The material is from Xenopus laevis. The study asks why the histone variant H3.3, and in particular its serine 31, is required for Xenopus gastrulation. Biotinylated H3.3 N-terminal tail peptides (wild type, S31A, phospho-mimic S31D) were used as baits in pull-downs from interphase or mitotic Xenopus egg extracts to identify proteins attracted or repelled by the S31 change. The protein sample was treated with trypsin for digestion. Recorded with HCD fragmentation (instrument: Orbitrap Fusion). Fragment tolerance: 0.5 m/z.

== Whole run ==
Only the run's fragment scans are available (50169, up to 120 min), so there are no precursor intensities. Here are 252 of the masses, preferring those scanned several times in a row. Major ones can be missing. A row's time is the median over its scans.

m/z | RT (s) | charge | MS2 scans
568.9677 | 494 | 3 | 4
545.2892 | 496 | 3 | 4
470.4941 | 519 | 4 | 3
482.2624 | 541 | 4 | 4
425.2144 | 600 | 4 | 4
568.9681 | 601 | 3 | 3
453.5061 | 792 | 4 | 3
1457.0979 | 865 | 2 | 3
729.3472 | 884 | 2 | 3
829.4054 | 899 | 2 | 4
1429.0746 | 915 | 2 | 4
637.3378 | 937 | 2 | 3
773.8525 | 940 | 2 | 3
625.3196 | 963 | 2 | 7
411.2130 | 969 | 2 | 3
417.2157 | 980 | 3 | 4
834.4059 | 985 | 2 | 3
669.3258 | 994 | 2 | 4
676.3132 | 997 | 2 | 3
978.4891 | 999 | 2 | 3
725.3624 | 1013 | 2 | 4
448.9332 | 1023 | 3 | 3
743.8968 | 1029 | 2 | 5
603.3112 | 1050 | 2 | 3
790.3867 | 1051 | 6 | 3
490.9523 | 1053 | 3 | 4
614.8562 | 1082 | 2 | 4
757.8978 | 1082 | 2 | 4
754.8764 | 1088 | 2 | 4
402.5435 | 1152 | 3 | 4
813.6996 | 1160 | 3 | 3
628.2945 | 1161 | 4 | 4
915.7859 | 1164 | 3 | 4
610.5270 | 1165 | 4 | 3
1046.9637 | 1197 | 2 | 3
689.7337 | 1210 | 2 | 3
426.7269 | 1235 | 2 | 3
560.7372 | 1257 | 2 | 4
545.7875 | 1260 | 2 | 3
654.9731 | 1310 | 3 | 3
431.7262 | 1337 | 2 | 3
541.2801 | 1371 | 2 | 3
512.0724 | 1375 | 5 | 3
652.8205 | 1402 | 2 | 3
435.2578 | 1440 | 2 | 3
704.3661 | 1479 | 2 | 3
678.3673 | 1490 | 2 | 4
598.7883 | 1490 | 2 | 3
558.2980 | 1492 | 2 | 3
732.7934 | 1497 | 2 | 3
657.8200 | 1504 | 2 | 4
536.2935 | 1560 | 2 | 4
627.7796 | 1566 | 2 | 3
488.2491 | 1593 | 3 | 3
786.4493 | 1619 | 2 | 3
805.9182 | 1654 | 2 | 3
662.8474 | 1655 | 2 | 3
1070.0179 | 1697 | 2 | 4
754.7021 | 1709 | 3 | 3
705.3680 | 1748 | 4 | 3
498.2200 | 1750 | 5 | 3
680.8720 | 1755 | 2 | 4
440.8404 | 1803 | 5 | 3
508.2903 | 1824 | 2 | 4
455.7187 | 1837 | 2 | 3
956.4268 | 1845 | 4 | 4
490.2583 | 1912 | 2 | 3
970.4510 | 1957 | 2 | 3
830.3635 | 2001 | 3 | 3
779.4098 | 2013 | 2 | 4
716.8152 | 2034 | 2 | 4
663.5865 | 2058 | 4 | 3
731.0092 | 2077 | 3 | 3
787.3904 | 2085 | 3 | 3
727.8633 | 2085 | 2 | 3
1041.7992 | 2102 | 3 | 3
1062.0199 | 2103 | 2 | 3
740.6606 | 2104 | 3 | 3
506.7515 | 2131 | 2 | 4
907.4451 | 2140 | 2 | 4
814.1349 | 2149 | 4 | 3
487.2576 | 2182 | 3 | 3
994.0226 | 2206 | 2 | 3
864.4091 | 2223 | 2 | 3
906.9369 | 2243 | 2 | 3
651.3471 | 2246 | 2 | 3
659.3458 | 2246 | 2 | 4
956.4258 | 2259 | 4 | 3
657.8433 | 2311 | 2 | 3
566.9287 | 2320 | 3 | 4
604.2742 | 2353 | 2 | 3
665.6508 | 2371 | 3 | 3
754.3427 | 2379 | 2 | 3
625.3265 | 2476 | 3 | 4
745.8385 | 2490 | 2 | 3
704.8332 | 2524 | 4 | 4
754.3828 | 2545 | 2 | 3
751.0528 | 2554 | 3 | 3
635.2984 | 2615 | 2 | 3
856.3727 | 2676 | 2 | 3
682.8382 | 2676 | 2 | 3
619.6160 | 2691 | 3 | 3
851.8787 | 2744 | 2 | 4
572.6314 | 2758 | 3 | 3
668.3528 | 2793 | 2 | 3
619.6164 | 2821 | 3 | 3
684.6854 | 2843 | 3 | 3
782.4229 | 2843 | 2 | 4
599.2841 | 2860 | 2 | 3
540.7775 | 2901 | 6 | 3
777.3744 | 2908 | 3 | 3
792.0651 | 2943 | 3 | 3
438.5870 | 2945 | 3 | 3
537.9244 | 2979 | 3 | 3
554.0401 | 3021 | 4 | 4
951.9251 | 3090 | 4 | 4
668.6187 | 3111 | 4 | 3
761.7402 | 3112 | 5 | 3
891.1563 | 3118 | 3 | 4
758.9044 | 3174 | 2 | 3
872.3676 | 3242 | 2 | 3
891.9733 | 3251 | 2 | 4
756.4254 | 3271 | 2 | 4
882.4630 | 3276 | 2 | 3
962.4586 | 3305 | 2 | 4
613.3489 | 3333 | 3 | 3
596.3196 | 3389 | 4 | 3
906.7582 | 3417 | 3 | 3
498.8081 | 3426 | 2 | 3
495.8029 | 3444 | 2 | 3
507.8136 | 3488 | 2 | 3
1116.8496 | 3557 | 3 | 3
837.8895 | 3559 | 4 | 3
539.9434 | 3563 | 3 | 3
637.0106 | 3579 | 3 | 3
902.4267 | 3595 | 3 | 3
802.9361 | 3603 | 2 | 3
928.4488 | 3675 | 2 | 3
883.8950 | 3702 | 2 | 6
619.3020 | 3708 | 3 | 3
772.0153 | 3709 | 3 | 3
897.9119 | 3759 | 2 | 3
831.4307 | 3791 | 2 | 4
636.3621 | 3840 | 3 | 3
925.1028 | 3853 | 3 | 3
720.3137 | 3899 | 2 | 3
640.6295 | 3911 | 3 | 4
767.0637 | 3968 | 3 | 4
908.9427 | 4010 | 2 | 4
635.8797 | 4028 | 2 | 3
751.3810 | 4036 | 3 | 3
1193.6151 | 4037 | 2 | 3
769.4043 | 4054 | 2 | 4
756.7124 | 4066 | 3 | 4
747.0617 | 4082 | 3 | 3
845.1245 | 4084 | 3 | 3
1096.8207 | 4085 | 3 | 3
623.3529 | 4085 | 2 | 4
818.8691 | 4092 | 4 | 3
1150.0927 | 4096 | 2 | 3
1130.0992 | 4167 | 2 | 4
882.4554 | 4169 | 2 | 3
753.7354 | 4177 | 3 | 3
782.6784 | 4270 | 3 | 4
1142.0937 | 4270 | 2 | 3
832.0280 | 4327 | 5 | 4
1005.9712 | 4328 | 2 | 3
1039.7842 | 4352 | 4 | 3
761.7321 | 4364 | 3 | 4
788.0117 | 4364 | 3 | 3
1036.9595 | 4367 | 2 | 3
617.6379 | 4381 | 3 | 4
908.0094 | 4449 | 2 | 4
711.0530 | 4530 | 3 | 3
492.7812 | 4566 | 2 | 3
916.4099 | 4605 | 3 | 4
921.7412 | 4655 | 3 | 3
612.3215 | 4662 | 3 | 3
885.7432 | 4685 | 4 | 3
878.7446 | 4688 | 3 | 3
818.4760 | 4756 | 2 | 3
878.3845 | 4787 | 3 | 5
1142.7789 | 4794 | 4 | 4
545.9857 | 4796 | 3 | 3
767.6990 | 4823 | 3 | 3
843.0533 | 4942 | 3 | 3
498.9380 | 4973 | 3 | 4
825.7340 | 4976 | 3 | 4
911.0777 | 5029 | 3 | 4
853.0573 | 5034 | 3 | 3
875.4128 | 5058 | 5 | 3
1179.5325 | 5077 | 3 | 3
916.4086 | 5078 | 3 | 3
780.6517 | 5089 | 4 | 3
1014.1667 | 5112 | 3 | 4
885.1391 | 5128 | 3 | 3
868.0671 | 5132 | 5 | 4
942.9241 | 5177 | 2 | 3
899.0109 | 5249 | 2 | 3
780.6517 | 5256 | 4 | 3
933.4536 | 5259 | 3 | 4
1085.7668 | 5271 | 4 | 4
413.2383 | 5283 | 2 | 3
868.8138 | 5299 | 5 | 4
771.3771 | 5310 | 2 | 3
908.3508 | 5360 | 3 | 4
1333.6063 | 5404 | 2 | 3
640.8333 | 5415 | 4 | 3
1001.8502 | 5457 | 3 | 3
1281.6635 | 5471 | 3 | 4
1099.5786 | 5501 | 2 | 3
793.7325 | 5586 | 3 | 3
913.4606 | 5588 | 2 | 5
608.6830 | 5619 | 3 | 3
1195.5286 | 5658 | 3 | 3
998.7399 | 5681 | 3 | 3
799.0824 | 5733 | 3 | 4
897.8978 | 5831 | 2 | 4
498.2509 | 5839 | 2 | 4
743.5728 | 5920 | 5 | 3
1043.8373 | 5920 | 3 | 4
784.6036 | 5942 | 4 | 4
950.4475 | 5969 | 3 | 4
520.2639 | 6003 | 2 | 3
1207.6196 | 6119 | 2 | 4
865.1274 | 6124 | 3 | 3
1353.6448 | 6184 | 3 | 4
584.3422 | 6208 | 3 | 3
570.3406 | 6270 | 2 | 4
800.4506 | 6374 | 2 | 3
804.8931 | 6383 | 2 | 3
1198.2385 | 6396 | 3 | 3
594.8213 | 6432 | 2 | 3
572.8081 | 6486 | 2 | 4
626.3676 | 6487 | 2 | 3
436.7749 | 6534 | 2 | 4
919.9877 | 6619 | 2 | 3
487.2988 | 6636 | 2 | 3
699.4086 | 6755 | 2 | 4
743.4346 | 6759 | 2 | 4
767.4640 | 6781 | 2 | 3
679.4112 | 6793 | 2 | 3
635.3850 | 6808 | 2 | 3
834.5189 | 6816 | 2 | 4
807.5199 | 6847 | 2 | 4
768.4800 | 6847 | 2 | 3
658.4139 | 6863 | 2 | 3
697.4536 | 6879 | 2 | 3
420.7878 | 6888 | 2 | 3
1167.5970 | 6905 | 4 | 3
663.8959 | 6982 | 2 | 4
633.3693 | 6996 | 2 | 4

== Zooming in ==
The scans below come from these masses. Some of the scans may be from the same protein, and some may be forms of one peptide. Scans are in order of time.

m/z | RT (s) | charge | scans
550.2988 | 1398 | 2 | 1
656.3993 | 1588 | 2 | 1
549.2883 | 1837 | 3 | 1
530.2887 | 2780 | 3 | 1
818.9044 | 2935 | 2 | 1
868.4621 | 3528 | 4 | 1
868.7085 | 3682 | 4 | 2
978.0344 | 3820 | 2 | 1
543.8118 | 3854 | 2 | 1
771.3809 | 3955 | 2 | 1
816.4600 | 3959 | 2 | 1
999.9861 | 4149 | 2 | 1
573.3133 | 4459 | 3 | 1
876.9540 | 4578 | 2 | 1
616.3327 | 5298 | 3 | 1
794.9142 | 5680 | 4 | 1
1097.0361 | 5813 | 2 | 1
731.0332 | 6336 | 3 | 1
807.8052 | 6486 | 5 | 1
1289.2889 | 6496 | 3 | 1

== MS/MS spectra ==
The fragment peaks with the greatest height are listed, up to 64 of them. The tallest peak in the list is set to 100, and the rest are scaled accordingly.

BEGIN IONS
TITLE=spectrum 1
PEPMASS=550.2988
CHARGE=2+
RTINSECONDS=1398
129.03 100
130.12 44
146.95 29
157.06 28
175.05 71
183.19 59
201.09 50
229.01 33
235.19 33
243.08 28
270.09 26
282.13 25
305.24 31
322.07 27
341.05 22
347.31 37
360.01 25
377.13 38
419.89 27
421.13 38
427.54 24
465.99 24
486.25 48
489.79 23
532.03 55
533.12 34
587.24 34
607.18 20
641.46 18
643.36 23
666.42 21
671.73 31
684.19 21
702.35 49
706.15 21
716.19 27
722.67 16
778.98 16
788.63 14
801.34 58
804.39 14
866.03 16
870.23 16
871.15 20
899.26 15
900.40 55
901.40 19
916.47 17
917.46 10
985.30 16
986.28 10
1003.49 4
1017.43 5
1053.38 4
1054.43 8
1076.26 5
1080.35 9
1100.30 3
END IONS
Marked peaks: none made
Likeliest peptide: none found

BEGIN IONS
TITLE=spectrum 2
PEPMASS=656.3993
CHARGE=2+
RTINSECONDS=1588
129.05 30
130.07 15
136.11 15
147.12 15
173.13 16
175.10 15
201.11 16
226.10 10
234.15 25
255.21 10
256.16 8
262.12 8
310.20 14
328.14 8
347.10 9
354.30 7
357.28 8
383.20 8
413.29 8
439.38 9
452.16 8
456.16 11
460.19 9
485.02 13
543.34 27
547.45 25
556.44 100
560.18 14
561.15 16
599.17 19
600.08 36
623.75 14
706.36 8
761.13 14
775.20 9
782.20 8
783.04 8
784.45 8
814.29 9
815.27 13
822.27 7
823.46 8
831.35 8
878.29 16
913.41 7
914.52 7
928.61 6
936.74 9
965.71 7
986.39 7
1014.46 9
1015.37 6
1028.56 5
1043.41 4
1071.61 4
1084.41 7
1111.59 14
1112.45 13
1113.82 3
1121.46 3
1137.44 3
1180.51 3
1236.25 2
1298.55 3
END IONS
Marked peaks:
129.05	y1-H2O
147.12	y1
173.13	a2
201.11	b2
234.15	y2
347.10	y3
460.19	y4
547.45	y10-H2O++
556.44	y10++
600.08	y11++
784.45	y7
913.41	y8
965.71	b9
1014.46	y9
1015.37	y9 isotope
1111.59	y10
Likeliest peptide: LSPTEKPVLLSK, probability 99%

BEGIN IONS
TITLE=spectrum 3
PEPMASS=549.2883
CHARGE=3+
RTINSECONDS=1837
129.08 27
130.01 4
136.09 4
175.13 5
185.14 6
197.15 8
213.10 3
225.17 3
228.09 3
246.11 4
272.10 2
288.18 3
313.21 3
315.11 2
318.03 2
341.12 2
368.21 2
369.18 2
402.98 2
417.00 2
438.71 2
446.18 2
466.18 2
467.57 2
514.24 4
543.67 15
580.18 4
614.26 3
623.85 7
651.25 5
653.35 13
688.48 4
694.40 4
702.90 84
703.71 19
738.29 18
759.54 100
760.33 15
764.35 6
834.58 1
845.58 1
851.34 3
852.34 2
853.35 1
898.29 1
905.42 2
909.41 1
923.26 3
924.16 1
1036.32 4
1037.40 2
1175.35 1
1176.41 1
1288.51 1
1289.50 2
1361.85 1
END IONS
Marked peaks: none made
Likeliest peptide: unidentified

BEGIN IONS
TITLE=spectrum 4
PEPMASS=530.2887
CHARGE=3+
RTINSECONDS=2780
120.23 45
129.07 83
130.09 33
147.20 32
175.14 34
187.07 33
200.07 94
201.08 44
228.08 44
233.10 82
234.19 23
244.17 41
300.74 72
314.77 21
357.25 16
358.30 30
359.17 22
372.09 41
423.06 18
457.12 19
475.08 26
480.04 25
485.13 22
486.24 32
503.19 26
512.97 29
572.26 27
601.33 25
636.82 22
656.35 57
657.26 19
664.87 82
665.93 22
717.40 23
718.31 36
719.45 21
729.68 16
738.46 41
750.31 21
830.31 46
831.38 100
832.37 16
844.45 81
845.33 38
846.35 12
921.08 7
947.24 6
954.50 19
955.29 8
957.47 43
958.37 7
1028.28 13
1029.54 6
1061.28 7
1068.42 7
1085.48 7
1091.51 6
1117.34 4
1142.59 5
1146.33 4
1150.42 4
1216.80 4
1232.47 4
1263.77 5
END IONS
Marked peaks:
120.23	F immonium
129.07	y1-H2O
147.20	y1
233.10	a2
244.17	y2
358.30	y3
423.06	y8++
486.24	y4
503.19	b10++
572.26	y11++
636.82	y12++
656.35	y6
657.26	y6 isotope
664.87	y13++
717.40	a7
738.46	y14++
844.45	y8
845.33	y8 isotope
957.47	y9
958.37	y9 isotope
1085.48	b11-H2O
1142.59	y11
Likeliest peptide: LFGENALGMAVKNPK, probability 99%

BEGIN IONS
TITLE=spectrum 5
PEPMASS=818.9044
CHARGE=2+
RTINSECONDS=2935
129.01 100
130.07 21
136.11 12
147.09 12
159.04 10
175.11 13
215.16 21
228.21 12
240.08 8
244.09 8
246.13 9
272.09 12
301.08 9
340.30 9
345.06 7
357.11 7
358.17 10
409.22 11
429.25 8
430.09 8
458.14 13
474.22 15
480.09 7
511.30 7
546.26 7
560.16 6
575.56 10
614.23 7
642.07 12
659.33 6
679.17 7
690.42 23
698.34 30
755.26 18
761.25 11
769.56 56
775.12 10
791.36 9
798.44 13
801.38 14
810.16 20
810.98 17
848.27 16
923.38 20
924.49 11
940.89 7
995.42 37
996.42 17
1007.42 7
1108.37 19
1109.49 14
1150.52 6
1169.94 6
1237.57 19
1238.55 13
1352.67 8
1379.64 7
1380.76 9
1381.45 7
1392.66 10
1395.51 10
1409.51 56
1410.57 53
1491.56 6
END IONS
Marked peaks:
175.11	y1
228.21	b2
345.06	y3
474.22	y4
511.30	b5-H2O
614.23	a6
769.56	y13++
810.16	parent-H2O++
848.27	y7
995.42	y8
996.42	y8 isotope
1108.37	y9
1109.49	y9 isotope
1237.57	y10
1238.55	y10 isotope
1352.67	y11
1392.66	y12-NH3
1409.51	y12
1410.57	y12 isotope
Likeliest peptide: VKGDEIFNMEEGIR, probability 99%

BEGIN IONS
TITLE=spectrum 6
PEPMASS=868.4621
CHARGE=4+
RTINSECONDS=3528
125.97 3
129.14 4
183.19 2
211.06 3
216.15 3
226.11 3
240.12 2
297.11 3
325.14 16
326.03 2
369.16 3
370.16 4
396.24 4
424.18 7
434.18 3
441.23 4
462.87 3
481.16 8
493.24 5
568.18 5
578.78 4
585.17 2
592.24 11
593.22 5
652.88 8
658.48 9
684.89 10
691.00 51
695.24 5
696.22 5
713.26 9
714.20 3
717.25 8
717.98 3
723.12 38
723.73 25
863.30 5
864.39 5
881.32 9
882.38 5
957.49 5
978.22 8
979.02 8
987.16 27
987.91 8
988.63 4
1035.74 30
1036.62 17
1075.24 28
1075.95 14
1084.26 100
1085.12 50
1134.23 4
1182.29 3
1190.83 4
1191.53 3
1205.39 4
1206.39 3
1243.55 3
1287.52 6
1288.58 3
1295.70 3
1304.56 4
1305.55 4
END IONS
Marked peaks:
216.15	b2
369.16	y3
370.16	b4
462.87	y7++
481.16	b5-NH3
585.17	b6
658.48	y18+++
691.00	y19+++
695.24	b7-H2O
713.26	b7
714.20	b7 isotope
717.25	y20-H2O+++
723.12	y20+++
863.30	b9-H2O
881.32	b9
882.38	b9 isotope
978.22	b10 or y18-H2O++
987.16	y18++
1035.74	y19++
1075.24	y20-H2O++
1084.26	y20++
1190.83	y22++
1205.39	b12
1206.39	b12 isotope
1295.70	y24++
1304.56	b13
1305.55	b13 isotope
Likeliest peptide: QSGPQSQPAPLNVPPPAAPVLGTINDENRRPPR, probability 90%

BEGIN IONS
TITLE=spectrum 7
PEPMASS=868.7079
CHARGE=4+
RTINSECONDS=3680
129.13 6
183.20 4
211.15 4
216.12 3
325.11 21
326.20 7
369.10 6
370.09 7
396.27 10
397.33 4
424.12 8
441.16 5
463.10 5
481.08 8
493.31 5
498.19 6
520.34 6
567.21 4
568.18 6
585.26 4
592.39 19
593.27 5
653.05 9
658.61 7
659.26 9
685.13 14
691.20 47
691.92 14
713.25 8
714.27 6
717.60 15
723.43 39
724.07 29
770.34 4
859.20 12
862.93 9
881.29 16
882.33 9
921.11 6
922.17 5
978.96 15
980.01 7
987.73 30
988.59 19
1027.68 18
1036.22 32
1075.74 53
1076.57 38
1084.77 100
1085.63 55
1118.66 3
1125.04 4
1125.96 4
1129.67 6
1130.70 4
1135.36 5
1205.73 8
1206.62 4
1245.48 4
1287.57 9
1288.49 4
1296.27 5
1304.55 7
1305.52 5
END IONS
Marked peaks:
216.12	b2
369.10	y3
370.09	b4
498.19	b5
520.34	y8++
567.21	b6-H2O
568.18	b6-NH3
585.26	b6
685.13	y11++ or y19-H2O+++
691.20	y19+++
713.25	b7
717.60	y20-H2O+++
723.43	y20+++
881.29	b9
882.33	b9 isotope
978.96	y18-H2O++ or y18-NH3++
987.73	y18++
1036.22	y19++
1075.74	y20-H2O++
1084.77	y20++
1205.73	b12
1206.62	b12 isotope
1287.57	b13-NH3 or y24-H2O++
1296.27	y24++
1304.55	b13
1305.52	b13 isotope
Likeliest peptide: QSGPQSQPAPLNVPPPAAPVLGTIN[+0.9840]DENRRPPR, probability 20%; QSGPQSQPAPLNVPPPAAPVLGTINDEN[+0.9840]RRPPR, probability 10%; none of these, probability 70%
These differ only in where the modification sits.

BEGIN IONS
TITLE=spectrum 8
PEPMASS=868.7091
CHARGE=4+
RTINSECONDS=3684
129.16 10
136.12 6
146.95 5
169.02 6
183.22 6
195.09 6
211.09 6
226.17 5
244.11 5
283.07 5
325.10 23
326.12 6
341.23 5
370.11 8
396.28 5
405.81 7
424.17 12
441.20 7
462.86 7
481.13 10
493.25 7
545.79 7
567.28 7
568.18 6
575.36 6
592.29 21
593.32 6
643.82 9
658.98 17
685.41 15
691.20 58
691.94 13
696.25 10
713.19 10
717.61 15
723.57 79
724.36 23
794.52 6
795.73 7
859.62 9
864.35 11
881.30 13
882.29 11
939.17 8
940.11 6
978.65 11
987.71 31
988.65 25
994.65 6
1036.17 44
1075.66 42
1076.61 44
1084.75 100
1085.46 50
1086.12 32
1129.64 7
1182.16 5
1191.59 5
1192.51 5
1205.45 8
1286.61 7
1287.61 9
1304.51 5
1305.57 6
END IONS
Marked peaks:
341.23	y5++
370.11	b4
462.86	y7++
481.13	b5-NH3
567.28	b6-H2O
658.98	y18+++
691.20	y19+++
696.25	b7-NH3
713.19	b7
723.57	y20+++
794.52	y22+++
881.30	b9
939.17	y17++
978.65	y18-H2O++ or b10
987.71	y18++
1036.17	y19++
1075.66	y20-H2O++
1084.75	y20++
1086.12	y31+++
1182.16	y22-H2O++
1205.45	b12
1286.61	b13-H2O
1304.51	b13
Likeliest peptide: QSGPQSQPAPLNVPPPAAPVLGTIN[+0.9840]DENRRPPR, probability 40%; QSGPQSQPAPLNVPPPAAPVLGTINDEN[+0.9840]RRPPR, probability 30%; none of these, probability 30%
These differ only in where the modification sits.

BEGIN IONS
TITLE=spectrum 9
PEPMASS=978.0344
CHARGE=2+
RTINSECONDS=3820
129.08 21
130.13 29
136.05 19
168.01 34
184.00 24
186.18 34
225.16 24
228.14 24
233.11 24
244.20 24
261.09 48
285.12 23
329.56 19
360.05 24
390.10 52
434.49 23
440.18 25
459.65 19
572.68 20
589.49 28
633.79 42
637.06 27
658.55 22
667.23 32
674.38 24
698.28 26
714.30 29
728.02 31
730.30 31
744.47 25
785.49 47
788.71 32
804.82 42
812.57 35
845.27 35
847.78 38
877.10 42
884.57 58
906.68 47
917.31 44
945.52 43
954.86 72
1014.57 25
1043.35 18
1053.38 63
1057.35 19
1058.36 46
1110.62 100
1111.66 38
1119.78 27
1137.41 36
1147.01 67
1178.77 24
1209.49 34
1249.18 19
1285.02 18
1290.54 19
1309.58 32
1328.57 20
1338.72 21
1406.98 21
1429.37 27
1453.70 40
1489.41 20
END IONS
Marked peaks:
129.08	y1-H2O
130.13	y1-NH3
233.11	a2
244.20	y2
261.09	b2
390.10	b3
785.49	y8
845.27	b7
884.57	y9
1110.62	y11
1111.66	y11 isotope
1209.49	y12 or b11-H2O
1338.72	b13-NH3
Likeliest peptide: MEEIDQVILVGGATRVPK, probability 99%

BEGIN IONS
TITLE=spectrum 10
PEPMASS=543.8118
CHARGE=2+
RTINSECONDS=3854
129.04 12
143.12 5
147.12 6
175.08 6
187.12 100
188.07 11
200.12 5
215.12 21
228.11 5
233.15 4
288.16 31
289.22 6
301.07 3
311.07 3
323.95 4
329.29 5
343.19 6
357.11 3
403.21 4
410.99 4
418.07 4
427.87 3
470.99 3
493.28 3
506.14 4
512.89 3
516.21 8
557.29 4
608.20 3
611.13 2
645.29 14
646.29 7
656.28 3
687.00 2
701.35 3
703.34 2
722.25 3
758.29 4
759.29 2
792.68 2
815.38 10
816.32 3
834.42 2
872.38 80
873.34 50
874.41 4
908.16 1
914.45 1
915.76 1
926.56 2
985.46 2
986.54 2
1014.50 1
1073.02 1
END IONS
Marked peaks:
175.08	y1
187.12	a2
215.12	b2
288.16	y2
301.07	a4
311.07	b4-H2O
403.21	y3
493.28	y9++
516.21	y4
645.29	y5
646.29	y5 isotope
758.29	y6
759.29	y6 isotope
815.38	y7
816.32	y7 isotope
872.38	y8
873.34	y8 isotope
Likeliest peptide: TLGGLEIDLR, probability 99%

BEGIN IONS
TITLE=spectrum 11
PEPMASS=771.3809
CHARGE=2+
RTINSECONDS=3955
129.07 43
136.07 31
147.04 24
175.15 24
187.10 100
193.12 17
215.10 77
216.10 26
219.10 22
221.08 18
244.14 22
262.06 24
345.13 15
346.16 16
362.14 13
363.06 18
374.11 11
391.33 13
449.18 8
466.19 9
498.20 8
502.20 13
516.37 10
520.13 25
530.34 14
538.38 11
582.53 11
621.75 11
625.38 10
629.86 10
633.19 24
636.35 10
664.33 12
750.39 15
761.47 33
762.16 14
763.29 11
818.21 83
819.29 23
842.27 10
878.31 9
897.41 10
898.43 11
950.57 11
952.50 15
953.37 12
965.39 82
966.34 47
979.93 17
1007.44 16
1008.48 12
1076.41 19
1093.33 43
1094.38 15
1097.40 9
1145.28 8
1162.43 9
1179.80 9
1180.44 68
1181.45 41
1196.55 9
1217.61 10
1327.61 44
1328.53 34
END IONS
Marked peaks:
175.15	y1
187.10	a2
215.10	b2
244.14	y2-H2O
262.06	y2
362.14	b3
374.11	y3-NH3
391.33	y3
449.18	b4
502.20	y4-H2O
520.13	y4
633.19	y5
664.33	y11++
761.47	y6
762.16	parent-H2O++
818.21	y7
819.29	y7 isotope
965.39	y8
966.34	y8 isotope
1076.41	y9-NH3
1093.33	y9
1094.38	y9 isotope
1162.43	y10-H2O
1180.44	y10
1181.45	y10 isotope
1327.61	y11
1328.53	y11 isotope
Likeliest peptide: TLFSQFGQIEESR, probability 99%

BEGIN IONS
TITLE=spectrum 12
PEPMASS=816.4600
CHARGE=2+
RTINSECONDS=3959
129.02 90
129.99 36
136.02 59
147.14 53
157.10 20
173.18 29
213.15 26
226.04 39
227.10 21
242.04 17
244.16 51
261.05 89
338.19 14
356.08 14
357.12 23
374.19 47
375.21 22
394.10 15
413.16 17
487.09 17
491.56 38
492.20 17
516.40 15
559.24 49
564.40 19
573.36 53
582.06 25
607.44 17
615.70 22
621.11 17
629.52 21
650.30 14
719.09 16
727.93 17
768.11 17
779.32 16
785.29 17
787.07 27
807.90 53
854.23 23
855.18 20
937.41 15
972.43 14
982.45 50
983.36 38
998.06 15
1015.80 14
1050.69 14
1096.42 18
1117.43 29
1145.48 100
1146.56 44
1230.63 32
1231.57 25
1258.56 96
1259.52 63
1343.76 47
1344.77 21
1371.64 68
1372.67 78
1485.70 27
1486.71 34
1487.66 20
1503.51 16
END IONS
Marked peaks:
129.02	y1-H2O
136.02	Y immonium
147.14	y1
242.04	b3
261.05	y2
356.08	y3-H2O
357.12	y3-NH3
374.19	y3
487.09	y4
573.36	b10++
582.06	y9++
650.30	y5
854.23	b8
982.45	b9
983.36	b9 isotope
1145.48	b10
1146.56	b10 isotope
1258.56	b11
1259.52	b11 isotope
1371.64	b12
1485.70	b13
Likeliest peptide: IGALDREVQYLLNK, probability 99%

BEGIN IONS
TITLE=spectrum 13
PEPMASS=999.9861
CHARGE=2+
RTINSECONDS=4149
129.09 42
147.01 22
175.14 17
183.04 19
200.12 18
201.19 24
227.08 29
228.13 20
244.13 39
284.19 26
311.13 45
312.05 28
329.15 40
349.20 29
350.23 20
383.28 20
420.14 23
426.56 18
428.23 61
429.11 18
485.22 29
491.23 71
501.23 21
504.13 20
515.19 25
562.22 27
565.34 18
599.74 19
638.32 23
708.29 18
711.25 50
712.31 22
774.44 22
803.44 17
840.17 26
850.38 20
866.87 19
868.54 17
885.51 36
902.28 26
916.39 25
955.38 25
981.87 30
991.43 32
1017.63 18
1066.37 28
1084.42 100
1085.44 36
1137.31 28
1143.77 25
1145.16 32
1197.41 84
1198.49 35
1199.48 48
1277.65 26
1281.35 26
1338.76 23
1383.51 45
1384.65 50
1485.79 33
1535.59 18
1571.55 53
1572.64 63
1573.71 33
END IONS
Marked peaks:
129.09	y1-H2O
147.01	y1
183.04	b2-H2O
201.19	b2
311.13	b3-H2O
329.15	b3
349.20	y3
420.14	y4
428.23	b4
429.11	b4 isotope
491.23	y5
515.19	b5
599.74	y11++
711.25	y7
712.31	y7 isotope
774.44	a7
955.38	y9
1066.37	y10-H2O
1084.42	y10
1085.44	y10 isotope
1197.41	y11
1198.49	y11 isotope
1383.51	y12
1571.55	y14
1572.64	y14 isotope
Likeliest peptide: LSQVSTWLEDEGYAATTK, probability 99%

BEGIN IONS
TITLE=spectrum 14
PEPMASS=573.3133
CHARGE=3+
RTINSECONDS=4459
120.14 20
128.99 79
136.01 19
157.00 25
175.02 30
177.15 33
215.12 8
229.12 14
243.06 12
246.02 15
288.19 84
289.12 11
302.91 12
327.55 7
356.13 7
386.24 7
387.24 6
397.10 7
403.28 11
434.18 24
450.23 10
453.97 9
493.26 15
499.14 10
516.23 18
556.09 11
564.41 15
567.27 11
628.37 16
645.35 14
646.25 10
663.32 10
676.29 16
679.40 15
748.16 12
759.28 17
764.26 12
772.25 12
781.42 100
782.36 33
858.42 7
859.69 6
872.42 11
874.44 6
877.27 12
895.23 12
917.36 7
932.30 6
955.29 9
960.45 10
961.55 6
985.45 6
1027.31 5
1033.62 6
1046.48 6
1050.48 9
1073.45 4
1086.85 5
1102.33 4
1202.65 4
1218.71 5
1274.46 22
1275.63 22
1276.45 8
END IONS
Against scan 10, the neutral mass is about 631.31 Da heavier. The peaks in common include scan 10's y1, y2, y3, y4, y5, y8 and y9++.
Marked peaks:
120.14	F immonium
128.99	a2
157.00	b2
175.02	y1
288.19	y2
403.28	y3
493.26	y9++
499.14	y4-NH3
516.23	y4
567.27	parent-H2O+++
645.35	y5
679.40	y12++
772.25	b15++ or y14-H2O++
781.42	y14++
872.42	y8
960.45	b10
961.55	b10 isotope
985.45	y9
1073.45	b11
1202.65	b12
Likeliest peptide: GVGFDRTLGGLEIDLR, probability 99%

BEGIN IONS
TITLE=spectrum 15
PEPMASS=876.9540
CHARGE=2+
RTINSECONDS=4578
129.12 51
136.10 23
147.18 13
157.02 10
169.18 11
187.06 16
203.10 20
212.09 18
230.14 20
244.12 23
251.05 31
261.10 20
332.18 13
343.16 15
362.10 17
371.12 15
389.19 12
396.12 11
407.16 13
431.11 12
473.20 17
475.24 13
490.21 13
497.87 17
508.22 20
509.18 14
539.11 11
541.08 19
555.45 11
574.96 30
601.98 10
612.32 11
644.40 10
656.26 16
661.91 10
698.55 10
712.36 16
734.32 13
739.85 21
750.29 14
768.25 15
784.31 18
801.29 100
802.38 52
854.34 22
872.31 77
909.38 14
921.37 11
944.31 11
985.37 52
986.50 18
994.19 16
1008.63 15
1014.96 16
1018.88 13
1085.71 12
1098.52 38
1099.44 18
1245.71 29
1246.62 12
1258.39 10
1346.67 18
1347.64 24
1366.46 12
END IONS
Marked peaks:
129.12	y1-H2O
147.18	y1
244.12	y2-NH3
251.05	a2
261.10	y2
332.18	y3
389.19	b3-H2O
407.16	b3
431.11	y4
490.21	b4-H2O
508.22	b4
750.29	b6-H2O
768.25	b6
784.31	y8-NH3
801.29	y8
802.38	y8 isotope
854.34	y9-H2O
872.31	y9
985.37	y10
986.50	y10 isotope
1098.52	y11
1099.44	y11 isotope
1245.71	y12
1246.62	y12 isotope
1346.67	y13
Likeliest peptide: FMQTFLLAPEGSVANK, probability 99%

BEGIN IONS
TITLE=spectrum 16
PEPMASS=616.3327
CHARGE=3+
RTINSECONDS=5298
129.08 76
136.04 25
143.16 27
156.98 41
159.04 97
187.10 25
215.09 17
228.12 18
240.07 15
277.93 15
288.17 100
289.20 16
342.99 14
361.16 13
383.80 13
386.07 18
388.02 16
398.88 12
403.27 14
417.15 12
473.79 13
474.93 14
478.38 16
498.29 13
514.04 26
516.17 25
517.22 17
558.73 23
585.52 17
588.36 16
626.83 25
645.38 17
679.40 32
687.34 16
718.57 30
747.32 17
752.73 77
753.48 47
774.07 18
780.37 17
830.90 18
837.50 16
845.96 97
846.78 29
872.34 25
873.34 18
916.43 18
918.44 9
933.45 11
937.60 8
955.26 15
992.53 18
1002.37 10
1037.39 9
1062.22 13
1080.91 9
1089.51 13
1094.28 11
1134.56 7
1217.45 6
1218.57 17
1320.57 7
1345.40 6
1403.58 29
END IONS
Compared with scan 10, this peptide measures about 760.37 Da heavier. The peaks in common include scan 10's y2, y3, y4, y5 and y8.
Marked peaks:
129.08	a2
156.98	b2
159.04	W immonium
288.17	y2
342.99	b3
386.07	y3-NH3
403.27	y3
498.29	y4-H2O
516.17	y4
645.38	y5
679.40	y12++
752.73	y13++
780.37	b14++
845.96	y14++
872.34	y8
1089.51	b10
Likeliest peptide: GVWFDRTLGGLEIDLR, probability 99%

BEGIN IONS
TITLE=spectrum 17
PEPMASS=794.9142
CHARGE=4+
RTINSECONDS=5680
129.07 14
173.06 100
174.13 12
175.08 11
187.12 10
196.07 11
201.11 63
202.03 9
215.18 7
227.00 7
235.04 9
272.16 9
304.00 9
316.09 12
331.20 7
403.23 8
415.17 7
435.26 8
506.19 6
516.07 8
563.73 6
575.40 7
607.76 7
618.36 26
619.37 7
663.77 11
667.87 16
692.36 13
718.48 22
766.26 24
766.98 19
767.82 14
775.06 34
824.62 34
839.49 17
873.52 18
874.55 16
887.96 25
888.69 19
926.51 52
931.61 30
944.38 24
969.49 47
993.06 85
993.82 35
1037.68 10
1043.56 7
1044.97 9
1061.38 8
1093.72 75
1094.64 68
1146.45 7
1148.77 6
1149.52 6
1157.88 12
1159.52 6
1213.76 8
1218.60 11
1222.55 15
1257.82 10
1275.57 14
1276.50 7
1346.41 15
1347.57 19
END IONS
Marked peaks:
173.06	a2
201.11	b2
272.16	b3
331.20	y2
516.07	b5
618.36	y10++
667.87	y11++
718.48	y12++
775.06	y13++
824.62	y14++
887.96	y23+++
926.51	y24+++
931.61	y16++
969.49	y25+++
993.06	y26+++
1044.97	y18++
1093.72	y19++
1148.77	y20-H2O++
1157.88	y20++
1159.52	a11
1218.60	y10-NH3
1222.55	y21++
1257.82	y22++
Likeliest peptide: SLAEDFAEQPVKDVVITVPAFFNQAERR, probability 99%

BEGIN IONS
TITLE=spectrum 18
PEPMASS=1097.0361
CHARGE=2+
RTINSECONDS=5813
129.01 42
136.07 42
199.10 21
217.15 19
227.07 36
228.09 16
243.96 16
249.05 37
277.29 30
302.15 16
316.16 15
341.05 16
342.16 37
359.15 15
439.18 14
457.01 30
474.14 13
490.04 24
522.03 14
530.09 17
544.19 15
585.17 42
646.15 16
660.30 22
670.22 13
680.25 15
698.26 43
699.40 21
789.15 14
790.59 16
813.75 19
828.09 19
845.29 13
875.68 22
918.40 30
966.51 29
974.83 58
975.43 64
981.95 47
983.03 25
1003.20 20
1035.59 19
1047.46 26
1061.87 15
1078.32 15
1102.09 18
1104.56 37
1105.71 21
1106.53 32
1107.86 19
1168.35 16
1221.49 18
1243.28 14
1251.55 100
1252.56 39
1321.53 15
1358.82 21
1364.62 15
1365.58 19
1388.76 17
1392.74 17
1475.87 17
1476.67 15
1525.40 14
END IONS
Marked peaks:
129.01	y1-H2O
217.15	a2
227.07	b2-H2O
342.16	b3
490.04	y4
660.30	y6
789.15	y7
975.43	y17++
1104.56	y10
1105.71	y10 isotope
1251.55	y11
1252.56	y11 isotope
1364.62	y12
Likeliest peptide: MIPEDDQIFTDVELGTLEK, probability 99%

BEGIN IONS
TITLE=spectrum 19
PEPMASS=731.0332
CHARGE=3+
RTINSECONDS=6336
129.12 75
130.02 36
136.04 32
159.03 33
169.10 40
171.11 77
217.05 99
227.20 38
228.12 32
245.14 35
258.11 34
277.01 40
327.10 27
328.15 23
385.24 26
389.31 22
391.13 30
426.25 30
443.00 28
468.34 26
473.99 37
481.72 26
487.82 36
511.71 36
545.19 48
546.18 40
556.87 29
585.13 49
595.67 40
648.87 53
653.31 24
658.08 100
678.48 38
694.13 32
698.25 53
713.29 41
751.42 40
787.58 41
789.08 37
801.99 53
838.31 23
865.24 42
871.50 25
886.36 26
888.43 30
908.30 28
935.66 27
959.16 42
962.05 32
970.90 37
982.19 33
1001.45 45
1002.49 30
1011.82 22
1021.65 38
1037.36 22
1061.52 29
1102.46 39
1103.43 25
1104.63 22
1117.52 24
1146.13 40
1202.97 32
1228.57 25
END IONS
Marked peaks:
217.05	a2
245.14	b2 or y4++
389.31	y3
545.19	y5
595.67	b10++
653.31	b11++
886.36	y8
1001.45	y9
1002.49	y9 isotope
1102.46	y10
1103.43	y10 isotope
Likeliest peptide: MIPEDDQIFTDVELGVLEK, probability 99%

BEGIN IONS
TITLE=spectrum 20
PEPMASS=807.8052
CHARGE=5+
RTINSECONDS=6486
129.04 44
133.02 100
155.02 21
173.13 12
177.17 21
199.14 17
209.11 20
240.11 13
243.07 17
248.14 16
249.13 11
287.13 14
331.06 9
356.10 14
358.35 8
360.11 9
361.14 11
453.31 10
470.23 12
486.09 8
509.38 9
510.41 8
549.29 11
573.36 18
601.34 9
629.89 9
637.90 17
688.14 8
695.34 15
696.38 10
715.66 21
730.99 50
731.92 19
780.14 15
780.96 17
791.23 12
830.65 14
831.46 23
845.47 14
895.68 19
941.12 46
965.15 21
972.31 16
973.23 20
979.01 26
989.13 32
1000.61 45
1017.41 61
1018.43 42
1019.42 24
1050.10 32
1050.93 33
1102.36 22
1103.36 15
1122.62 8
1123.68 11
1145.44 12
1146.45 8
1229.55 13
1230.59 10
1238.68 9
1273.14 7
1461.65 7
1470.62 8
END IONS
Marked peaks:
129.04	y1-H2O
209.11	b2
248.14	y2
356.10	b3
361.14	y3
470.23	b4
486.09	b9-H2O++
509.38	y9++
549.29	y5
601.34	b5
637.90	y11++
688.14	a6
695.34	y12++
730.99	y13++
791.23	y7
895.68	y16++
941.12	y25+++
965.15	b17++
972.31	b9-NH3
989.13	b9
1000.61	b18++
1017.41	y9
1050.10	b19++
1102.36	b10
1103.36	b10 isotope
1123.68	b20++
1145.44	y10
1146.45	y10 isotope
1229.55	b22-H2O++
1238.68	b22++
Likeliest peptide: AHFNMDESGLLTLDRVEAVFETVADEKPELESTLTK, probability 99%

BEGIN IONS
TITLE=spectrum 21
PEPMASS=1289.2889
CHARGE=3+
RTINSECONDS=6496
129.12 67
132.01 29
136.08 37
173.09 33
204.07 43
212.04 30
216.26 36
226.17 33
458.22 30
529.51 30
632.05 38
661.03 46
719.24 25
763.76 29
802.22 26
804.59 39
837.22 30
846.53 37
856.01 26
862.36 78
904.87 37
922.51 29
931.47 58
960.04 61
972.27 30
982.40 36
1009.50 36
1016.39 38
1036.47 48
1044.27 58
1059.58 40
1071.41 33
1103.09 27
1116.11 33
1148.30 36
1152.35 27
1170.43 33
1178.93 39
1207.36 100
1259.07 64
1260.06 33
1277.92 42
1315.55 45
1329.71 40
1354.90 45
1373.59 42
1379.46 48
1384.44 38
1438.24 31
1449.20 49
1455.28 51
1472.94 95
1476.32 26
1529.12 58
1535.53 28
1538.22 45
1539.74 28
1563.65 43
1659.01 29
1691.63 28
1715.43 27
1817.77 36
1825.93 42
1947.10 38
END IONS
Marked peaks:
129.12	y1-H2O
204.07	y2
661.03	y6
1059.58	y10
1178.93	y22++
1354.90	b24++
Likeliest peptide: MNIKQNGTNHQDQDLNSLLDGIEEVNGNLIQTDGK, probability 35%; none of these, probability 65%

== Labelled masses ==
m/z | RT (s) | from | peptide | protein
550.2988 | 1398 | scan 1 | not assigned | -
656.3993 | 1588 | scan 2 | LSPTEKPVLLSK | hyou1.S
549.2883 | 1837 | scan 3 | not assigned | -
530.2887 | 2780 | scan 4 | LFGENALGMAVKNPK | hyou1.S
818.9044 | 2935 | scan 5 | VKGDEIFNMEEGIR | ipo9.L
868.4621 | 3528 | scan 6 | QSGPQSQPAPLNVPPPAAPVLGTINDENRRPPR | lsm14b-a
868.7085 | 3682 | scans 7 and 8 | QSGPQSQPAPLNVPPPAAPVLGTIN[+0.9840]DENRRPPR (only a guess) | lsm14b-a, if the peptide is right
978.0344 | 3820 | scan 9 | MEEIDQVILVGGATRVPK | hyou1.S
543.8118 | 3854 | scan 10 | TLGGLEIDLR | hyou1.S
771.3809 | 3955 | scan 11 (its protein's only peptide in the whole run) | TLFSQFGQIEESR | cugbp1-b (rests on one peptide)
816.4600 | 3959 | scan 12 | IGALDREVQYLLNK | hyou1.S
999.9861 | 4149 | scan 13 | LSQVSTWLEDEGYAATTK | hyou1.S
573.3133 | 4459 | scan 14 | GVGFDRTLGGLEIDLR | hyou1.S
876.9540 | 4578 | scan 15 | FMQTFLLAPEGSVANK | g3bp1.L
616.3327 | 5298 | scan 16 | GVWFDRTLGGLEIDLR | a variant or close relative of hyou1.S
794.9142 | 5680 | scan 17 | SLAEDFAEQPVKDVVITVPAFFNQAERR | hyou1.S
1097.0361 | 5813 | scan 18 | MIPEDDQIFTDVELGTLEK | hyou1.S
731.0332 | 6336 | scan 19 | MIPEDDQIFTDVELGVLEK | a variant or close relative of hyou1.S
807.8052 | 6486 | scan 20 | AHFNMDESGLLTLDRVEAVFETVADEKPELESTLTK | hyou1.S
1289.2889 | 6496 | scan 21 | MNIKQNGTNHQDQDLNSLLDGIEEVNGNLIQTDGK (only a guess) | -

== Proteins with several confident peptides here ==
- Scans 2, 4, 9, 10, 12, 13, 14, 16, 17, 18, 19 and 20: 12 peptides of Hypoxia up-regulated protein 1 (hyou1.S, A0A8J0U6D9) or of its close relatives.